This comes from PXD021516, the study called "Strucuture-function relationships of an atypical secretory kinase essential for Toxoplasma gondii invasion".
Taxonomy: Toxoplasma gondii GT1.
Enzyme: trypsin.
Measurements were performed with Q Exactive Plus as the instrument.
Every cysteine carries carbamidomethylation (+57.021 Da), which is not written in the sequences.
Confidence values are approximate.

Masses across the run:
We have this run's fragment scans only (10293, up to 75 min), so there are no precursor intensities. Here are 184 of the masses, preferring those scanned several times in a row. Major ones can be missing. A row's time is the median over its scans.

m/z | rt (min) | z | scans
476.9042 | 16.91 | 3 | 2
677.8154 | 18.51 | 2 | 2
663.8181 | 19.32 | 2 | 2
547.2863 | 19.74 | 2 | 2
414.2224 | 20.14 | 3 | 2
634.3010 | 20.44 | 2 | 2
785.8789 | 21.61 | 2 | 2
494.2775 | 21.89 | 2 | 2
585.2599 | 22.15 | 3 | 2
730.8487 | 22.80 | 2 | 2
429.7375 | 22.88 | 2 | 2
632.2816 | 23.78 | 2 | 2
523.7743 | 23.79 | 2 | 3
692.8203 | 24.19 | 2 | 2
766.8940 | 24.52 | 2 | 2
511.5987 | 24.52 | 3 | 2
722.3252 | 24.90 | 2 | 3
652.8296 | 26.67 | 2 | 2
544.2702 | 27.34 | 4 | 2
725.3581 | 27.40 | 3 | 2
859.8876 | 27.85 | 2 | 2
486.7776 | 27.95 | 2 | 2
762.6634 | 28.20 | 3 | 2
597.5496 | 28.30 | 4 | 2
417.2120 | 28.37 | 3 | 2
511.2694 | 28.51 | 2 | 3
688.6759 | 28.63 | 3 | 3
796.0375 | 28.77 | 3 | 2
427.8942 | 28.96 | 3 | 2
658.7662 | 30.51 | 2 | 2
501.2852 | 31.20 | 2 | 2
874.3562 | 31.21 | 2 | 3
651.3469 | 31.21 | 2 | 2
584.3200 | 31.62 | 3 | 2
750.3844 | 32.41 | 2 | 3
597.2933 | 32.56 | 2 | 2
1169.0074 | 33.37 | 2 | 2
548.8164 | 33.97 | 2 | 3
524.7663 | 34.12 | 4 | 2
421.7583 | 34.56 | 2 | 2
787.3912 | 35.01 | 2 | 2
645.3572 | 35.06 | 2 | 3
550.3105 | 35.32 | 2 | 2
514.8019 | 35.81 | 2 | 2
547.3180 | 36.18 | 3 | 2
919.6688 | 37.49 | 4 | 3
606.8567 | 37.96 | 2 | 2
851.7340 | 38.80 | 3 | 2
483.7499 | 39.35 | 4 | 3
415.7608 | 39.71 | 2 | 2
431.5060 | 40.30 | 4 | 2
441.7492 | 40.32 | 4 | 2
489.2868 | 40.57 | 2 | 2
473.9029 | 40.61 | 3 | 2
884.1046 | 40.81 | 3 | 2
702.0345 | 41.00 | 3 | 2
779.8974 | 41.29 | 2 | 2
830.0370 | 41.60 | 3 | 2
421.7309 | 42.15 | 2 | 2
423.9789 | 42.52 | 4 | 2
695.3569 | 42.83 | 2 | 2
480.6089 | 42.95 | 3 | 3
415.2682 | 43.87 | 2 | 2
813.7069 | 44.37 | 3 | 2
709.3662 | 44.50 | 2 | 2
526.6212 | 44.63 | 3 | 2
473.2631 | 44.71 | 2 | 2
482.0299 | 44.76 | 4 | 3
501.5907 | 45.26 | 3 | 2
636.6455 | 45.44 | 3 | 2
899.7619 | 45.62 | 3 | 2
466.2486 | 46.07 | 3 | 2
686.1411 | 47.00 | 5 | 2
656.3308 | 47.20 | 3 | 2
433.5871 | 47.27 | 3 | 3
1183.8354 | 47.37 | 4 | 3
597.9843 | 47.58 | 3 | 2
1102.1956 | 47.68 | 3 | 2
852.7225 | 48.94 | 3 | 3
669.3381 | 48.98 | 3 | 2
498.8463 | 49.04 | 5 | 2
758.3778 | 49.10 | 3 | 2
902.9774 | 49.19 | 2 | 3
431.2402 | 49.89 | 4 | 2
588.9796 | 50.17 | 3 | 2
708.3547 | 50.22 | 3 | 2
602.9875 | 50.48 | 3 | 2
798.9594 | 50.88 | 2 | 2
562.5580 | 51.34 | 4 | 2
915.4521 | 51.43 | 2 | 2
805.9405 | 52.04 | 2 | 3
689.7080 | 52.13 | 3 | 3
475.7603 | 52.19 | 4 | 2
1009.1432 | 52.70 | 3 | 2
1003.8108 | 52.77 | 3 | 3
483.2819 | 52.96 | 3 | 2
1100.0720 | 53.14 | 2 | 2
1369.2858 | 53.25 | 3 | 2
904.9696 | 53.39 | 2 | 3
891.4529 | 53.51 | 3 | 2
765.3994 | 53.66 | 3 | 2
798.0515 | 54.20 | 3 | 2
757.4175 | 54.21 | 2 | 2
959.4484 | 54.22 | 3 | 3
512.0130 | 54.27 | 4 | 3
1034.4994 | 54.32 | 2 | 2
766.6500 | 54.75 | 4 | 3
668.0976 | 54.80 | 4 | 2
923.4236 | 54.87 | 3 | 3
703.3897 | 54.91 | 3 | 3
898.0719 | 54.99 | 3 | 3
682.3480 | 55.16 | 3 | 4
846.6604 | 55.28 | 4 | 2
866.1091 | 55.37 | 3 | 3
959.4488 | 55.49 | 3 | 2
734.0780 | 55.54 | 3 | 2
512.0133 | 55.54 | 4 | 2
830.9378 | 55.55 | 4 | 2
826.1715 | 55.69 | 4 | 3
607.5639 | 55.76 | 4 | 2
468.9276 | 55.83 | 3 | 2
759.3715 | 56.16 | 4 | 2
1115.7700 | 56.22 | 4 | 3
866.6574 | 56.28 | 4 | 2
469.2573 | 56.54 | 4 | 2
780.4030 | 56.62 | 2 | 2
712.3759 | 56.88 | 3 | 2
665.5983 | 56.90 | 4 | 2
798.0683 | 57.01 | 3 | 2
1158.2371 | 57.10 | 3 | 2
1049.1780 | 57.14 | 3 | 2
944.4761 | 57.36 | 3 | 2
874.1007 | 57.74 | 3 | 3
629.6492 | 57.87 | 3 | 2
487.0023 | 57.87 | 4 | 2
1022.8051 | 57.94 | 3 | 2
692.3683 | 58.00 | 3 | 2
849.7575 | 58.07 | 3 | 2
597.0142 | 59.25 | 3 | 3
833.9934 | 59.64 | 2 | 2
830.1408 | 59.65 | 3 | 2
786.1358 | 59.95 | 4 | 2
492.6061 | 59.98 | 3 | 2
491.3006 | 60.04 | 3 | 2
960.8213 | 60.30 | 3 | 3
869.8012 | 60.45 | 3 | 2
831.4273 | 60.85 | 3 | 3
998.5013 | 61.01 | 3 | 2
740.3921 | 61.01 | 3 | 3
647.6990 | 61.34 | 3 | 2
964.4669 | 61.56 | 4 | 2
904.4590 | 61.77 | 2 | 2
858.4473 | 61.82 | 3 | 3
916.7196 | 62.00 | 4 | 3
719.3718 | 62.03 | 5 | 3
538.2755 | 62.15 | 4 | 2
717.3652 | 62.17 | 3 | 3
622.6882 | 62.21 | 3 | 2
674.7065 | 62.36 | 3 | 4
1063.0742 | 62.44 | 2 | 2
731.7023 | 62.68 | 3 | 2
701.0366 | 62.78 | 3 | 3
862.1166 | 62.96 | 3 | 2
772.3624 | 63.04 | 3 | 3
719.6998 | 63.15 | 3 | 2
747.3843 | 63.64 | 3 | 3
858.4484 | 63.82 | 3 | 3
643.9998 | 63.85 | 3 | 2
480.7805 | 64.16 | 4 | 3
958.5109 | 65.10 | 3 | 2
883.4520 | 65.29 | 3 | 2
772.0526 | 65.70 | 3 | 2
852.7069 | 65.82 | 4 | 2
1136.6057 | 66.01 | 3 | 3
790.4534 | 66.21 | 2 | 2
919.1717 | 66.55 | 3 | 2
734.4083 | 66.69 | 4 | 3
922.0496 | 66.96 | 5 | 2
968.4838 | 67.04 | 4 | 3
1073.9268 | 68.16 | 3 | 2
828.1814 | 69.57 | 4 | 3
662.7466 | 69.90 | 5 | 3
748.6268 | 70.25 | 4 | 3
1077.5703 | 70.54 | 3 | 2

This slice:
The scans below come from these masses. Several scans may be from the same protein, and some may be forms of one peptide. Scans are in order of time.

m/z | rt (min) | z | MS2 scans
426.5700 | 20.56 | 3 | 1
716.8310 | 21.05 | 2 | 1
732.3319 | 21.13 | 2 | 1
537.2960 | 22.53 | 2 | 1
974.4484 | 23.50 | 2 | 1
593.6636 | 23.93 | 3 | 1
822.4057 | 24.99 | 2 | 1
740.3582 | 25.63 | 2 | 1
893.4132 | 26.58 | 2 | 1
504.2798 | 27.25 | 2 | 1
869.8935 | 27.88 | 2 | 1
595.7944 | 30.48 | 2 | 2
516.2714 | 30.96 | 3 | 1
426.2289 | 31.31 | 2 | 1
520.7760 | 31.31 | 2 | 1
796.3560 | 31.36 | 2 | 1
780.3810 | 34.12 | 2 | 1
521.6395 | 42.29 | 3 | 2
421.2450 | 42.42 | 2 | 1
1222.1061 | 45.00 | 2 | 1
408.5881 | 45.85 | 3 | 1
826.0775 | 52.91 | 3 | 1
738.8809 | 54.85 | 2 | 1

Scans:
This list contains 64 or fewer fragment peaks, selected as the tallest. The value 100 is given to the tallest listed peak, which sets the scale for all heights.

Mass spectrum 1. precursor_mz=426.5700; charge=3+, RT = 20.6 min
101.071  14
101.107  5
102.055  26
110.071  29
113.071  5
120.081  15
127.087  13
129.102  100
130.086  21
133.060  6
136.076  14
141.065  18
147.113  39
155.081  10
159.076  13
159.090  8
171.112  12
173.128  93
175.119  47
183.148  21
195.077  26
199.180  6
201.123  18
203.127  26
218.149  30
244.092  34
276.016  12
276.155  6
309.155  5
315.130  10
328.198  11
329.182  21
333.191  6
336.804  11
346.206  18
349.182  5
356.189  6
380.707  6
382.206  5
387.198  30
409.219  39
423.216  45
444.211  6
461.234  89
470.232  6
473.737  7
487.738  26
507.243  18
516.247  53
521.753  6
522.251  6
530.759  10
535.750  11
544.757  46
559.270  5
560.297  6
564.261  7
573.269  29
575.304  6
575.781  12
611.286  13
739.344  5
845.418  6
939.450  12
What it could be:
1. KPLSIQSHPDR (secure, 99%)
From: mannose-6-phosphate isomerase (TGGT1_260140, S7UYK9)
Matched peaks:
101.071: imm. Q
101.107: a1
110.071: imm. H
175.119: y1
387.198: y3
461.234: y8-H2O(2+)
470.232: y8(2+)
575.304: y10(2+)
611.286: y5
739.344: y6
939.450: y8

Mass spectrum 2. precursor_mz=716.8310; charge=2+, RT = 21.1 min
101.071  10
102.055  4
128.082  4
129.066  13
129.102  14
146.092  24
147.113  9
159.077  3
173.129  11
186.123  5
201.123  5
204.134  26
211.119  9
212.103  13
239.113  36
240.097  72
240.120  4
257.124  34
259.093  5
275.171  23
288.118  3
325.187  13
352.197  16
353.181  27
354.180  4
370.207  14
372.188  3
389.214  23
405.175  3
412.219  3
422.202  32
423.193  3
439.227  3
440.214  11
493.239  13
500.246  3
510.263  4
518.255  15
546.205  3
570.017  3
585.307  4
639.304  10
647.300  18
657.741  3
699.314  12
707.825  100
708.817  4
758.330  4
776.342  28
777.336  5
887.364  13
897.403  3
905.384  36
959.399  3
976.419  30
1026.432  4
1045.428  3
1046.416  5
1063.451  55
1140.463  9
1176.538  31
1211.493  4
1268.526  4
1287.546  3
What it could be:
1. QQLSAEEEENAGK (secure, 99%)
From: Immune mapped protein 2 N-terminal domain-containing protein (TGGT1_293470, A0A125YZ06)
Matched peaks:
101.071: a1
102.055: imm. E
129.066: internal-AG
129.102: y1-H2O
147.113: y1
159.077: internal-SA
173.129: internal-LS-CO
186.123: y2-H2O
201.123: internal-LS
204.134: y2
239.113: b2-H2O
240.097: b2-NH3
257.124: b2
259.093: internal-EE
275.171: y3
288.118: internal-SAE
352.197: b3-H2O
353.181: b3-NH3
370.207: b3
372.188: y4-NH3
389.214: y4
439.227: b4-H2O
440.214: b4-NH3
500.246: y5-H2O
510.263: b5-H2O
518.255: y5
639.304: b6-H2O
647.300: y6
707.825: precursor-H2O(2+)
758.330: y7-H2O
776.342: y7
887.364: y8-H2O
897.403: b8-H2O
905.384: y8
959.399: y9-NH3
976.419: y9
1026.432: b9-H2O
1046.416: y10-NH3
1063.451: y10
1176.538: y11
1268.526: b12-H2O

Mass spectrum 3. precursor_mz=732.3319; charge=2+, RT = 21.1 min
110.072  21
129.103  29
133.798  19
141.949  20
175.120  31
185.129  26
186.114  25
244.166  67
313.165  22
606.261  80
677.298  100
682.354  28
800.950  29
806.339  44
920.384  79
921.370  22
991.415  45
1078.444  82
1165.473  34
What it could be:
1. LANSSANEAGDVCR (secure, 99%)
From: TBC domain-containing protein (TGGT1_289820, S7UPX3)
Matched peaks:
175.120: y1
185.129: b2
606.261: y5
677.298: y6
806.339: y7
920.384: y8
991.415: y9
1078.444: y10
1165.473: y11

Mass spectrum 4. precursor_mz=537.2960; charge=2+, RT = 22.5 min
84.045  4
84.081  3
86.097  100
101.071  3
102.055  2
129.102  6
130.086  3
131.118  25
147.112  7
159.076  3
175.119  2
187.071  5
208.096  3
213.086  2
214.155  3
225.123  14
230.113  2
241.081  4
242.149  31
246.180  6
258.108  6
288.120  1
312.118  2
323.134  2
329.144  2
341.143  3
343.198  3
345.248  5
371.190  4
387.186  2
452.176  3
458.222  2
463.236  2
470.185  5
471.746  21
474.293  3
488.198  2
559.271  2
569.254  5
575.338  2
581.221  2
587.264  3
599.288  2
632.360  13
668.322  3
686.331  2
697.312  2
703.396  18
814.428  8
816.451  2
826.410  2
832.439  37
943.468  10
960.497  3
What it could be:
1. LQEARTEVK (outside chance, 30%)
Matched peaks:
84.045: imm. E-H2O
84.081: imm. K-NH3
86.097: imm. L/I
101.071: imm. Q
102.055: imm. E
129.102: y1-H2O
130.086: y1-NH3
147.112: y1
214.155: a2
225.123: b2-NH3
230.113: internal-QE-CO
242.149: b2
246.180: y2
258.108: internal-QE
329.144: internal-QEA
343.198: a3
371.190: b3
471.746: y8-H2O(2+)
814.428: y7-H2O
832.439: y7
943.468: y8-NH3
960.497: y8

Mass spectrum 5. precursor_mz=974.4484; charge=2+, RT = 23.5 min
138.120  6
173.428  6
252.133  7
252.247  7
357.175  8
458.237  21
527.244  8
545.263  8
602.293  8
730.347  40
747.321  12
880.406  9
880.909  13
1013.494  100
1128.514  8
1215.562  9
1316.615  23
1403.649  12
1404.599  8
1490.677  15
What it could be:
1. TSPTASSTSDPSVGAGSPGER (secure, 99%)
From: TBC domain-containing protein (TGGT1_289820, S7UPX3)
Matched peaks:
458.237: y4
527.244: b6-H2O
545.263: b6
602.293: y6
730.347: y8
880.406: y19(2+)
880.909: y19(2+)+i
1013.494: y11
1128.514: y12
1215.562: y13
1316.615: y14
1403.649: b16
1490.677: b17

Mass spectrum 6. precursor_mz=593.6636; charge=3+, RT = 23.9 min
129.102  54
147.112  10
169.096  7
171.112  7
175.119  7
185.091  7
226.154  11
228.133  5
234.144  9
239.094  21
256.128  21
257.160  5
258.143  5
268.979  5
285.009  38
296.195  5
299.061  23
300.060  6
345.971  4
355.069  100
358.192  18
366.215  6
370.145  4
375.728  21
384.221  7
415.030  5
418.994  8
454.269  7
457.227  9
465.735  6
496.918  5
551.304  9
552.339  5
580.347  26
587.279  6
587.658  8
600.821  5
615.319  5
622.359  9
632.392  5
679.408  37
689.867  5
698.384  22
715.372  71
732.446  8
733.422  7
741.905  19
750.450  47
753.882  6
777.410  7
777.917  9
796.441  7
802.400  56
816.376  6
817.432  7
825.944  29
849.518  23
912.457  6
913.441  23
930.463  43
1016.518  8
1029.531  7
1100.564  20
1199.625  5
What it could be:
1. KPASPVVAVQSPGREEK (secure, 99%)
From: dihydrolipoyllysine-residue succinyltransferase (TGGT1_219550, A0A125YJF0)
Matched peaks:
129.102: y1-H2O
147.112: y1
169.096: internal-PA
171.112: internal-VA
185.091: internal-SP
226.154: b2
228.133: internal-VQ
256.128: internal-PAS
258.143: y2-H2O
296.195: internal-PVV
358.192: y6(2+)
366.215: b4-H2O
375.728: b8(2+)
384.221: b4
457.227: y8-NH3(2+)
465.735: y8(2+)
580.347: b6
587.658: precursor-H2O(3+)
679.408: b7
689.867: y13-NH3(2+)
698.384: y13(2+)
715.372: y6
732.446: b8-H2O
733.422: b8-NH3
741.905: y14(2+)
750.450: b8
777.410: y15(2+)
777.917: y15(2+)+i
802.400: y7
817.432: y16-NH3(2+)
825.944: y16(2+)
849.518: b9
912.457: y8-H2O
913.441: y8-NH3
930.463: y8
1029.531: y9
1100.564: y10
1199.625: y11

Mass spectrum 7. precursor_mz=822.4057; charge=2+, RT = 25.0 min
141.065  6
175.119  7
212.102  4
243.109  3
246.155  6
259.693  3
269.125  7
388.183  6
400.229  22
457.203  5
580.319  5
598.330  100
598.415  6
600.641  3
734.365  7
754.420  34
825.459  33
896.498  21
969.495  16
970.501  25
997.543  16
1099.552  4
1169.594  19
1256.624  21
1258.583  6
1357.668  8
What it could be:
1. GTQTSGDTAAGVPTPGAR (secure, 99%)
From: mannose-6-phosphate isomerase (TGGT1_260140, S7UYK9)
Matched peaks:
141.065: b2-H2O
175.119: y1
246.155: y2
269.125: b3-H2O
388.183: b4
400.229: y4
457.203: b5-H2O
580.319: y6-H2O
598.330: y6
734.365: y16-H2O(2+)
754.420: y8
825.459: y9
896.498: y10
997.543: y11
1169.594: y13
1256.624: y14
1357.668: y15

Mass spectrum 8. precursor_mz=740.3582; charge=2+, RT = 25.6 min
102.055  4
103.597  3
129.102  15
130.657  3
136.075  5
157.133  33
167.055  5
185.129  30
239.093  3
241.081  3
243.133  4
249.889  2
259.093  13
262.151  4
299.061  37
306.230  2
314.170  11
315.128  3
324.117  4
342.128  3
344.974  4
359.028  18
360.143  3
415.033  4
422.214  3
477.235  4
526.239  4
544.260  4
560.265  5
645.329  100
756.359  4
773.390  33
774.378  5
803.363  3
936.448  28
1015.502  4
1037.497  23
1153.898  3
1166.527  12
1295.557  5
What it could be:
1. ALEETYQPASQSR (secure, 99%)
From: Ankyrin repeat-containing protein (TGGT1_254510, S7VVM0)
Matched peaks:
102.055: imm. E
136.075: imm. Y
157.133: a2
185.129: b2
241.081: internal-EE-H2O
243.133: internal-LE
259.093: internal-EE
262.151: y2
314.170: b3
477.235: y4
544.260: b5
645.329: y6
756.359: y7-NH3
773.390: y7
936.448: y8
1037.497: y9
1166.527: y10

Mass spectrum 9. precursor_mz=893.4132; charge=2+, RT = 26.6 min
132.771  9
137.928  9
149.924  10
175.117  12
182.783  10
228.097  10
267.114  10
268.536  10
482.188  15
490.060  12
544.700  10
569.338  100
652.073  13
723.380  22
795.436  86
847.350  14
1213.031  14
What it could be:
1. ESEATNNSSAPEPPLSR (uncertain, 60%)
From: mannose-6-phosphate isomerase (TGGT1_260140, S7UYK9), if the peptide is right
Matched peaks:
175.117: y1
569.338: y5
795.436: y7

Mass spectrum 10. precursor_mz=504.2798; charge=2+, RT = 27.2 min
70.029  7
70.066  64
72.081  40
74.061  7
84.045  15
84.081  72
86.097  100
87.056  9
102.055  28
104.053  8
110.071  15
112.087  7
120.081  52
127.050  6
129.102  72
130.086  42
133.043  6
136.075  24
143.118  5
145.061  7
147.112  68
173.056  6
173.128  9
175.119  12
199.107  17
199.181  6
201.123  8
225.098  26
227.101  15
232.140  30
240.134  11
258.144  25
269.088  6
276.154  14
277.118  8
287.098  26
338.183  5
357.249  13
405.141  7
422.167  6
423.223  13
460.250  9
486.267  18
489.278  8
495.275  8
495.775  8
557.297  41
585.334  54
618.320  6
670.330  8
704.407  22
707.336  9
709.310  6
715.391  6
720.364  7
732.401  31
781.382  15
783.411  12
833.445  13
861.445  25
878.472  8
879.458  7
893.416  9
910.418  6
What it could be:
1. RSELVFEK (probable, 90%)
From: Serine/threonine-protein kinase ROP18 (ROP18, Q2PAY2)
Matched peaks:
72.081: imm. V
84.045: imm. E-H2O
84.081: imm. K-NH3
86.097: imm. L/I
102.055: imm. E
112.087: imm. R-NH3
120.081: imm. F
129.102: y1-H2O
130.086: y1-NH3
147.112: y1
258.144: y2-H2O
276.154: y2
277.118: internal-FE
423.223: y3
486.267: b4
495.275: precursor-H2O(2+)
495.775: precursor-H2O(2+)+i
585.334: b5
704.407: a6
732.401: b6
833.445: y7-H2O
861.445: b7

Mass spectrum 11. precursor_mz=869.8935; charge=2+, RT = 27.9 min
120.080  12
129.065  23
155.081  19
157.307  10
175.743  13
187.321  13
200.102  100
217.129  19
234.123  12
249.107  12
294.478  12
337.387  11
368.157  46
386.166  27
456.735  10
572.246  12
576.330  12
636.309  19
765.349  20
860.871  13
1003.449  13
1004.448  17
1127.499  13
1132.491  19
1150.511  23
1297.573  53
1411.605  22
What it could be:
1. GAAQNFEQQEHLHTE (secure, 99%)
From: Serine/threonine-protein kinase ROP18 (ROP18, Q2PAY2)
Matched peaks:
120.080: imm. F
129.065: b2
200.102: b3
249.107: y2
368.157: y3-H2O
386.166: y3
572.246: b6-NH3
636.309: y5
765.349: y6
1003.449: y8-H2O
1004.448: y8-NH3
1132.491: y9-H2O
1150.511: y9
1297.573: y10
1411.605: y11

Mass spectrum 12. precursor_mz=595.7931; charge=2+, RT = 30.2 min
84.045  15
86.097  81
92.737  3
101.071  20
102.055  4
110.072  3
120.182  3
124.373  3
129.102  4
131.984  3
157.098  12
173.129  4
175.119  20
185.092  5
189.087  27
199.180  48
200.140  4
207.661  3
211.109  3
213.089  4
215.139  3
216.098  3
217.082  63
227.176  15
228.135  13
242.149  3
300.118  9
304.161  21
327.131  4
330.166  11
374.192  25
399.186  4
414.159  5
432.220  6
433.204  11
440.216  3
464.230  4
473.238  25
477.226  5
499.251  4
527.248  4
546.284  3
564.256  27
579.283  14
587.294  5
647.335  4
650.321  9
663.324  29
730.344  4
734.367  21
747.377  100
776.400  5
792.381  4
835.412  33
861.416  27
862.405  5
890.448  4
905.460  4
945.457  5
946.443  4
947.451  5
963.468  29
What it could be:
1. SELNPAFQER (secure, 99%)
From: dihydrolipoyllysine-residue succinyltransferase (TGGT1_219550, A0A125YJF0)
Matched peaks:
84.045: imm. E-H2O
86.097: imm. L/I
101.071: imm. Q
102.055: imm. E
175.119: y1
189.087: a2
200.140: internal-LN-CO
217.082: b2
228.135: internal-LN
304.161: y2
330.166: b3
374.192: y6(2+)
432.220: y3
579.283: y4
650.321: y5
730.344: y6-NH3
747.377: y6
861.416: y7
Likely co-fragmented peptide: LLQTSTLEER [z=2] - b2 227.176, y3 433.204, y4 546.284, y5 647.335, y6 734.367, y7 835.412, y8 963.468

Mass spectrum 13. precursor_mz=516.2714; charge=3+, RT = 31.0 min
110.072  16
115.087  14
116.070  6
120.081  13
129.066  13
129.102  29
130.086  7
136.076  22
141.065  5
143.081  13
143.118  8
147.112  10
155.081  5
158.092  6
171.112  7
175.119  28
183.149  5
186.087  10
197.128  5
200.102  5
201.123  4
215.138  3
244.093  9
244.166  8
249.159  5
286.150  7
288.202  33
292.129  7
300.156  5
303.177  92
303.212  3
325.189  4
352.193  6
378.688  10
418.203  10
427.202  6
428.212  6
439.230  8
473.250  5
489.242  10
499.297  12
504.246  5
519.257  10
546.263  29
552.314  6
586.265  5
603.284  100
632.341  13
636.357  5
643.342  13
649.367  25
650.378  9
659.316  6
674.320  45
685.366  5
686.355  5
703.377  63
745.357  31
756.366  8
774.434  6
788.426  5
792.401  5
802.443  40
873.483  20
What it could be:
1. KFQDLAVAAGGADQR (secure, 99%)
From: Immune mapped protein 2 N-terminal domain-containing protein (TGGT1_293470, A0A125YZ06)
Matched peaks:
115.087: internal-AA-CO
120.081: imm. F
129.066: internal-AG
143.081: internal-AA
143.118: internal-AV-CO
158.092: y1-NH3
171.112: internal-AV
175.119: y1
186.087: internal-AGG
200.102: internal-AAG
244.093: internal-QD
286.150: y2-NH3
300.156: internal-DLA
303.177: y2
352.193: b6(2+)
418.203: y3
428.212: internal-QDLA
489.242: y4
504.246: internal-FQDL
519.257: b4
546.263: y5
603.284: y6
632.341: b5
674.320: y7
685.366: b6-H2O
686.355: b6-NH3
703.377: b6
745.357: y8
802.443: b7
873.483: b8

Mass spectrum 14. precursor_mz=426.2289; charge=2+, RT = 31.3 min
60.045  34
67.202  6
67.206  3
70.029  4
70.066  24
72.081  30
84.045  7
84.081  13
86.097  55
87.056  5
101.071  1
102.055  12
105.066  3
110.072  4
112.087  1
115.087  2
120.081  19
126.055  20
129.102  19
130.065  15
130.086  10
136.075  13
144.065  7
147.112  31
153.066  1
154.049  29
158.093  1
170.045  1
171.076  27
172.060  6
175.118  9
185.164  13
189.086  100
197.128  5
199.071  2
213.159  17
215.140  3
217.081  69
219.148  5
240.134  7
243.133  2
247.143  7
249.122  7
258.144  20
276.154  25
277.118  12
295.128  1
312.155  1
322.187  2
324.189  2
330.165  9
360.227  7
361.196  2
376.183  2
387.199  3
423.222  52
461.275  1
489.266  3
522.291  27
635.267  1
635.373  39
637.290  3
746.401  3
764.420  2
Relative to scan 10, this peptide measures about 156.10 Da lighter. Shared peaks include that scan's y1, y2 and y3. Moved by the same mass: scan 10's b4 to 330.165 (b3 here).
What it could be:
1. SELVFEK (secure, 99%)
From: Serine/threonine-protein kinase ROP18 (ROP18, Q2PAY2)
Matched peaks:
60.045: a1
72.081: imm. V
84.045: imm. E-H2O
84.081: imm. K-NH3
86.097: imm. L/I
102.055: imm. E
120.081: imm. F
129.102: y1-H2O
130.086: y1-NH3
147.112: y1
185.164: internal-LV-CO
189.086: a2
199.071: b2-H2O
213.159: internal-LV
215.140: internal-EL-CO
217.081: b2
219.148: internal-VF-CO
243.133: internal-EL
247.143: internal-VF
249.122: internal-FE-CO
258.144: y2-H2O
276.154: y2
277.118: internal-FE
312.155: b3-H2O
330.165: b3
360.227: internal-LVF
376.183: internal-VFE
423.222: y3
489.266: internal-ELVF
522.291: y4
635.373: y5
746.401: y6-H2O
764.420: y6

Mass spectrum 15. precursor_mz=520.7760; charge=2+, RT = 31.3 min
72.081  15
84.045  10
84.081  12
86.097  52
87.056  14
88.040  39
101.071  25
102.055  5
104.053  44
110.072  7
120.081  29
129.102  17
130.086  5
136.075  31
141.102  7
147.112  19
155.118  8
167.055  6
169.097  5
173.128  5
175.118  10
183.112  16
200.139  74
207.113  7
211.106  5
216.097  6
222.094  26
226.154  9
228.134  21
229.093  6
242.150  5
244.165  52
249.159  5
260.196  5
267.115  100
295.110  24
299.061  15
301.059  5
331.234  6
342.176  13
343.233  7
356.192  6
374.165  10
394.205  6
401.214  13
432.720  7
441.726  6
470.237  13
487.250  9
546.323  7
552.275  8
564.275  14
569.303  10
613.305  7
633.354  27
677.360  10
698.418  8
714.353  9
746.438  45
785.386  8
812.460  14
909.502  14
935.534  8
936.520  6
What it could be:
1. MYLSSQAIK (secure, 99%)
From: Serine/threonine-protein kinase ROP18 (ROP18, Q2PAY2)
Matched peaks:
84.045: imm. Q-NH3
84.081: imm. K-NH3
86.097: imm. L/I
101.071: imm. Q
104.053: imm. M
129.102: y1-H2O
130.086: y1-NH3
136.075: imm. Y
147.112: y1
260.196: y2
267.115: a2
295.110: b2
331.234: y3
374.165: internal-SSQA
546.323: y5
633.354: y6
746.438: y7
909.502: y8
Likely co-fragmented peptide: NLNNLQVPK [z=2] - b2 228.134, y2 244.165, b3 342.176, y3 343.233, b5 569.303, y6 698.418, y7 812.460

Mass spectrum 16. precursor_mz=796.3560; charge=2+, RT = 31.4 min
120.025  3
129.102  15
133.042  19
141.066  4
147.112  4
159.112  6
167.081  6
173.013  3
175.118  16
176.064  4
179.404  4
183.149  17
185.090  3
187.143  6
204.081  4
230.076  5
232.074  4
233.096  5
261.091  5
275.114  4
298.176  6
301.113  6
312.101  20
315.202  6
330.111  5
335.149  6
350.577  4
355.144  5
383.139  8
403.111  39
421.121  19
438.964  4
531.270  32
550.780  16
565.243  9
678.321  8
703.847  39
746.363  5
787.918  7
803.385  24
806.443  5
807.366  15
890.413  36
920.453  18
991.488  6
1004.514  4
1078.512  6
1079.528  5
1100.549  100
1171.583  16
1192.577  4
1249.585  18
What it could be:
1. EMCAPLSGSQPVCR (secure, 99%)
From: Uncharacterized protein (TGGT1_243930, S7VN54)
Matched peaks:
133.042: imm. C(cam)
175.118: y1
204.081: internal-CA-CO
232.074: internal-CA
233.096: a2
261.091: b2
298.176: internal-PLS
335.149: y2
403.111: b3-H2O
421.121: b3
531.270: y4
550.780: y10(2+)
746.363: y6
803.385: y7
890.413: y8
1100.549: y10
1171.583: y11

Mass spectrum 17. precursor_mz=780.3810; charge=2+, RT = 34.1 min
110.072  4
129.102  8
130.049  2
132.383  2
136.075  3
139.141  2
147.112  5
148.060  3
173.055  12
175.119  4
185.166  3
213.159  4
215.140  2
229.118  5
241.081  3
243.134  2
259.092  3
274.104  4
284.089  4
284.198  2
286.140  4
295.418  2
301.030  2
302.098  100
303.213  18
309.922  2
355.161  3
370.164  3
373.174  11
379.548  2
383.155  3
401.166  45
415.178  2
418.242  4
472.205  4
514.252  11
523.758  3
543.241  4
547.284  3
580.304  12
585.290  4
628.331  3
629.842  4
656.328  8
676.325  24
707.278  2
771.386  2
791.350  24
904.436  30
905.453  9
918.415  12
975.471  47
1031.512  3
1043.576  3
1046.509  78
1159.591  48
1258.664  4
What it could be:
1. DGEVIAAIDEEDRK (secure, 99%)
From: Immune mapped protein 2 N-terminal domain-containing protein (TGGT1_293470, A0A125YZ06)
Matched peaks:
129.102: y1-H2O
147.112: y1
173.055: b2
185.166: internal-VI-CO
213.159: internal-VI
229.118: internal-EV
241.081: internal-EE-H2O
259.092: internal-EE
274.104: a3
284.089: b3-H2O
284.198: internal-VIA
286.140: internal-GEV
302.098: b3
303.213: y2
373.174: a4
383.155: b4-H2O
401.166: b4
418.242: y3
514.252: b5
523.758: y9(2+)
547.284: y4
580.304: y10(2+)
585.290: b6
628.331: a7
629.842: y11(2+)
656.328: b7
676.325: y5
771.386: precursor-H2O(2+)
791.350: y6
904.436: y7
975.471: y8
1046.509: y9
1159.591: y10
1258.664: y11

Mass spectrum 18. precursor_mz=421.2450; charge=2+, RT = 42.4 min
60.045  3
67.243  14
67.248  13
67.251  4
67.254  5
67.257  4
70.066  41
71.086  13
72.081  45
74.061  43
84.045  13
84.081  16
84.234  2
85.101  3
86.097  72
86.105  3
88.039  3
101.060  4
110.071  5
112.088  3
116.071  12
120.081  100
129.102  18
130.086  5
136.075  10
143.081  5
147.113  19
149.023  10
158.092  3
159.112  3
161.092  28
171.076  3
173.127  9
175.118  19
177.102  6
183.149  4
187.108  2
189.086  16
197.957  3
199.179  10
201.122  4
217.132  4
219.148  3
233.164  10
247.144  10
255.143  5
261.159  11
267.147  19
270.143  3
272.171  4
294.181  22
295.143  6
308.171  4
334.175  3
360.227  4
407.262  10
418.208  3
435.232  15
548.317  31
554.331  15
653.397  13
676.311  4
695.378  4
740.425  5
What it could be:
1. TSVFLFK (secure, 99%)
From: Gamma-soluble NSF attachment protein (TGGT1_320690, S7VYF8)
Matched peaks:
60.045: imm. S
72.081: imm. V
74.061: a1
84.081: imm. K-NH3
86.097: imm. L/I
120.081: imm. F
129.102: y1-H2O
130.086: y1-NH3
147.113: y1
159.112: internal-SV-CO
161.092: a2
171.076: b2-H2O
187.108: internal-SV
189.086: b2
219.148: internal-VF-CO
233.164: internal-FL-CO
247.144: internal-VF
261.159: internal-FL
270.143: b3-H2O
294.181: y2
334.175: internal-SVF
360.227: internal-VFL
407.262: y3
435.232: b4
548.317: b5
554.331: y4
653.397: y5
695.378: b6
740.425: y6

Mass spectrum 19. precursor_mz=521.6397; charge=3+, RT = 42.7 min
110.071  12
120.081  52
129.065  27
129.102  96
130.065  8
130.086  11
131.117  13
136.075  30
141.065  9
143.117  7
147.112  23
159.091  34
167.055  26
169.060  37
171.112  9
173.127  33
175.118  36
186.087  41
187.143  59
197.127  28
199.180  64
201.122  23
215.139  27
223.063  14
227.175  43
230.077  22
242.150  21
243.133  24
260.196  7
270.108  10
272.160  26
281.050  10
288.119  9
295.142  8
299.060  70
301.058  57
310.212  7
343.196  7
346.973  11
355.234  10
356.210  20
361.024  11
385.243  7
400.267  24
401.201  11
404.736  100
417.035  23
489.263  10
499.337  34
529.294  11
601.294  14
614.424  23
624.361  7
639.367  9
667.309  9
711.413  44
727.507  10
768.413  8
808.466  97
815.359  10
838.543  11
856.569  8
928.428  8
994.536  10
What it could be:
1. ILTVAAWPPDVPKR (secure, 99%)
From: Serine/threonine-protein kinase ROP18 (ROP18, Q2PAY2)
Matched peaks:
159.091: imm. W
175.118: y1
199.180: a2
227.175: b2
242.150: internal-VAA
272.160: internal-TVA
310.212: b3-H2O
343.196: internal-TVAA
356.210: y6(2+)
385.243: internal-LTVA
400.267: y3
404.736: y7(2+)
489.263: y8-NH3(2+)
499.337: y4
711.413: y6
808.466: y7
994.536: y8

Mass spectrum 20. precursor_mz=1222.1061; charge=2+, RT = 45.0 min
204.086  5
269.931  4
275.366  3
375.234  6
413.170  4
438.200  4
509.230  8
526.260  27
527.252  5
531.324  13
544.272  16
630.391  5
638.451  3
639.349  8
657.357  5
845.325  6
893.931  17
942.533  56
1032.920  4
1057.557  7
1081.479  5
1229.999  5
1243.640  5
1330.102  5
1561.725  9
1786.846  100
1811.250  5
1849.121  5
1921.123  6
What it could be:
1. SLGSQALPQGCTWDGPSAVGVVTR (probable, 90%)
From: Uncharacterized protein (TGGT1_283540, S7UNI0)
Matched peaks:
375.234: y3
526.260: b6-H2O
531.324: y5
544.272: b6
630.391: y6
639.349: b7-H2O
657.357: b7
893.931: y17(2+)
942.533: y10
1057.557: y11
1243.640: y12
1561.725: y15
1786.846: y17

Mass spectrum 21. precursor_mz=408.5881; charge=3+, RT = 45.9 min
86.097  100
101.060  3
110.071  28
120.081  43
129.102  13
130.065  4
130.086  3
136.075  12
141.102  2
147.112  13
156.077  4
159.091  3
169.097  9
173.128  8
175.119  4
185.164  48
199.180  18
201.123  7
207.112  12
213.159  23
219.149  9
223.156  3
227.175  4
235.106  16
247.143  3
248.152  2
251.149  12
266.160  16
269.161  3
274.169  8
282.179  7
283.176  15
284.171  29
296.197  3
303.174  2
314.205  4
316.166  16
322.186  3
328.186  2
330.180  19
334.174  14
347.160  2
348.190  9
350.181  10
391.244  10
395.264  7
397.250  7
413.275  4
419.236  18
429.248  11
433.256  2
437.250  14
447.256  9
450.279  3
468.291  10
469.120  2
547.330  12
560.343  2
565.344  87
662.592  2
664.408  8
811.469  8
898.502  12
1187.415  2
What it could be:
1. VLLSFVPALHK (secure, 99%)
From: Immune mapped protein 2 N-terminal domain-containing protein (TGGT1_293470, A0A125YZ06)
Matched peaks:
86.097: imm. L/I
110.071: imm. H
120.081: imm. F
129.102: y1-H2O
130.086: y1-NH3
141.102: internal-PA-CO
147.112: y1
169.097: internal-PA
173.128: internal-LS-CO
185.164: a2
199.180: internal-LL-CO
201.123: internal-LS
207.112: internal-SF-CO
213.159: b2
219.149: internal-FV-CO
223.156: internal-LH-CO
227.175: internal-LL
235.106: internal-SF
247.143: internal-FV
251.149: internal-LH
266.160: y2-H2O
282.179: internal-PAL
283.176: y5(2+)
284.171: y2
296.197: internal-LLS-H2O
314.205: internal-LLS
316.166: internal-SFV-H2O
322.186: internal-ALH
330.180: internal-LSF-H2O
334.174: internal-SFV
348.190: internal-LSF
395.264: b4-H2O
397.250: y3
413.275: b4
419.236: internal-PALH
447.256: internal-LSFV
450.279: y4-H2O
468.291: y4
560.343: b5
565.344: y5
664.408: y6

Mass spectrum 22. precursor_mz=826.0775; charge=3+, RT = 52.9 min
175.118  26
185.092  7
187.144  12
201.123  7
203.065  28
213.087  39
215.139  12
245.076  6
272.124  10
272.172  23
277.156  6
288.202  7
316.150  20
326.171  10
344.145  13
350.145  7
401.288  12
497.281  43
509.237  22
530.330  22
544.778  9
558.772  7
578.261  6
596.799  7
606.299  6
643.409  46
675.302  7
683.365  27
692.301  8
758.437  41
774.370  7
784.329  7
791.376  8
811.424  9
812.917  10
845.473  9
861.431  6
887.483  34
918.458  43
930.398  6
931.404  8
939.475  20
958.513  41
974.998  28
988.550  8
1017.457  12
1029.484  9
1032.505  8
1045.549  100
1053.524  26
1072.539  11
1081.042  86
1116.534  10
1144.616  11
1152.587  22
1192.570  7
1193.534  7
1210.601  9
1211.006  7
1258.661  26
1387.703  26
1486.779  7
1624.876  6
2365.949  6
What it could be:
1. SDLPDLPDHVENVSAEDLELLR (secure, 99%)
From: Immune mapped protein 2 N-terminal domain-containing protein (TGGT1_293470, A0A125YZ06)
Matched peaks:
175.118: y1
185.092: internal-PD-CO
203.065: b2
213.087: internal-PD
245.076: internal-ED
288.202: y2
316.150: b3
326.171: internal-DLP
350.145: internal-PDH
401.288: y3
530.330: y4
643.409: y5
692.301: internal-PDHVEN
758.437: y6
861.431: y15-NH3(2+)
887.483: y7
918.458: y16(2+)
958.513: y8
974.998: y17(2+)
1032.505: y18(2+)
1045.549: y9
1072.539: y19-NH3(2+)
1081.042: y19(2+)
1144.616: y10
1258.661: y11
1387.703: y12
1486.779: y13

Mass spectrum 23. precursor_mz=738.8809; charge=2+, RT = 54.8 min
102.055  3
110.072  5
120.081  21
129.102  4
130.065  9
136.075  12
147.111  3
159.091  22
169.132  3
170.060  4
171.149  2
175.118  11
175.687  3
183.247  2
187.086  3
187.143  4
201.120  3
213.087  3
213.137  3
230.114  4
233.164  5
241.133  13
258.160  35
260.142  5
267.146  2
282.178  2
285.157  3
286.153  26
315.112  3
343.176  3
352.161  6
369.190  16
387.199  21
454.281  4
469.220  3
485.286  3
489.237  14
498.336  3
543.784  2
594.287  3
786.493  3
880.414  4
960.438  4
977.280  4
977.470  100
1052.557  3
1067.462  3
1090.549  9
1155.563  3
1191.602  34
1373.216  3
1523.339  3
What it could be:
1. WVTLPGCMMLIR (probable, 90%)
From: Uncharacterized protein (TGGT1_283540, S7UNI0)
Matched peaks:
159.091: imm. W
175.118: y1
201.120: internal-VT
258.160: a2
286.153: b2
315.112: internal-PGC
369.190: b3-H2O
387.199: b3
489.237: y8(2+)
880.414: y7
960.438: y8-NH3
977.470: y8
1090.549: y9
1191.602: y10

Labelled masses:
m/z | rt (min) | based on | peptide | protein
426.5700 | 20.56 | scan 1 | KPLSIQSHPDR | mannose-6-phosphate isomerase (S7UYK9)
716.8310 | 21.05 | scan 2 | QQLSAEEEENAGK | Immune mapped protein 2 N-terminal domain-containing protein (A0A125YZ06)
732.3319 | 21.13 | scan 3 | LANSSANEAGDVCR | TBC domain-containing protein (S7UPX3)
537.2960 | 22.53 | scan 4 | LQEARTEVK (only a guess) | -
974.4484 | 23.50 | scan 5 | TSPTASSTSDPSVGAGSPGER | TBC domain-containing protein (S7UPX3)
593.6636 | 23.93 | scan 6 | KPASPVVAVQSPGREEK | dihydrolipoyllysine-residue succinyltransferase (A0A125YJF0)
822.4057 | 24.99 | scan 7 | GTQTSGDTAAGVPTPGAR | mannose-6-phosphate isomerase (S7UYK9)
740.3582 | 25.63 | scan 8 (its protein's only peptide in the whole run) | ALEETYQPASQSR | Ankyrin repeat-containing protein (S7VVM0) (rests on one peptide)
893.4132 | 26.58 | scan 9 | ESEATNNSSAPEPPLSR (uncertain) | mannose-6-phosphate isomerase (S7UYK9), if the peptide is right
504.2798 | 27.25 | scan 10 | RSELVFEK | ROP18
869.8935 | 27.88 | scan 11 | GAAQNFEQQEHLHTE | ROP18
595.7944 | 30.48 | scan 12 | SELNPAFQER | dihydrolipoyllysine-residue succinyltransferase (A0A125YJF0)
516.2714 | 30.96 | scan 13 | KFQDLAVAAGGADQR | Immune mapped protein 2 N-terminal domain-containing protein (A0A125YZ06)
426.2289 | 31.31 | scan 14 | SELVFEK | ROP18
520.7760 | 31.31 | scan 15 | MYLSSQAIK | ROP18
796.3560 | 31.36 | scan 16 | EMCAPLSGSQPVCR | Uncharacterized protein (S7VN54)
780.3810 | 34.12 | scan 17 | DGEVIAAIDEEDRK | Immune mapped protein 2 N-terminal domain-containing protein (A0A125YZ06)
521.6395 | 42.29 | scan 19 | ILTVAAWPPDVPKR | ROP18
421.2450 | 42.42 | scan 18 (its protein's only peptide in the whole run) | TSVFLFK | Gamma-soluble NSF attachment protein (S7VYF8) (rests on one peptide)
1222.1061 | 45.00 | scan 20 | SLGSQALPQGCTWDGPSAVGVVTR | Uncharacterized protein (S7UNI0)
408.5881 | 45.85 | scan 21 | VLLSFVPALHK | Immune mapped protein 2 N-terminal domain-containing protein (A0A125YZ06)
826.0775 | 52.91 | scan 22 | SDLPDLPDHVENVSAEDLELLR | Immune mapped protein 2 N-terminal domain-containing protein (A0A125YZ06)
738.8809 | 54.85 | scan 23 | WVTLPGCMMLIR | Uncharacterized protein (S7UNI0)

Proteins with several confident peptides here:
- Scans 1 and 7: 2 peptides of mannose-6-phosphate isomerase (TGGT1_260140, S7UYK9). These scans cover residues 311-321 and 424-441 of its 756 residues. Scan 9 may belong here too.
- Scans 2, 13, 17, 21 and 22: 5 peptides of Immune mapped protein 2 N-terminal domain-containing protein (TGGT1_293470, A0A125YZ06). These scans cover residues 55-68, 124-145, 200-223 and 341-355 of its 400 residues.
- Scans 3 and 5: 2 peptides of TBC domain-containing protein (TGGT1_289820, S7UPX3). These scans cover residues 796-809 and 907-927 of its 1047 residues.
- Scans 6 and 12: 2 peptides of dihydrolipoyllysine-residue succinyltransferase (TGGT1_219550, A0A125YJF0). These scans cover residues 226-242 and 283-292 of its 470 residues.
- Scans 10, 11, 14, 15 and 19: 5 peptides of Serine/threonine-protein kinase ROP18 (ROP18, Q2PAY2). These scans cover residues 186-193, 227-240, 387-395 and 540-554 of its 554 residues.
- Scans 20 and 23: 2 peptides of Uncharacterized protein (TGGT1_283540, S7UNI0). These scans cover residues 257-268 and 297-320 of its 376 residues.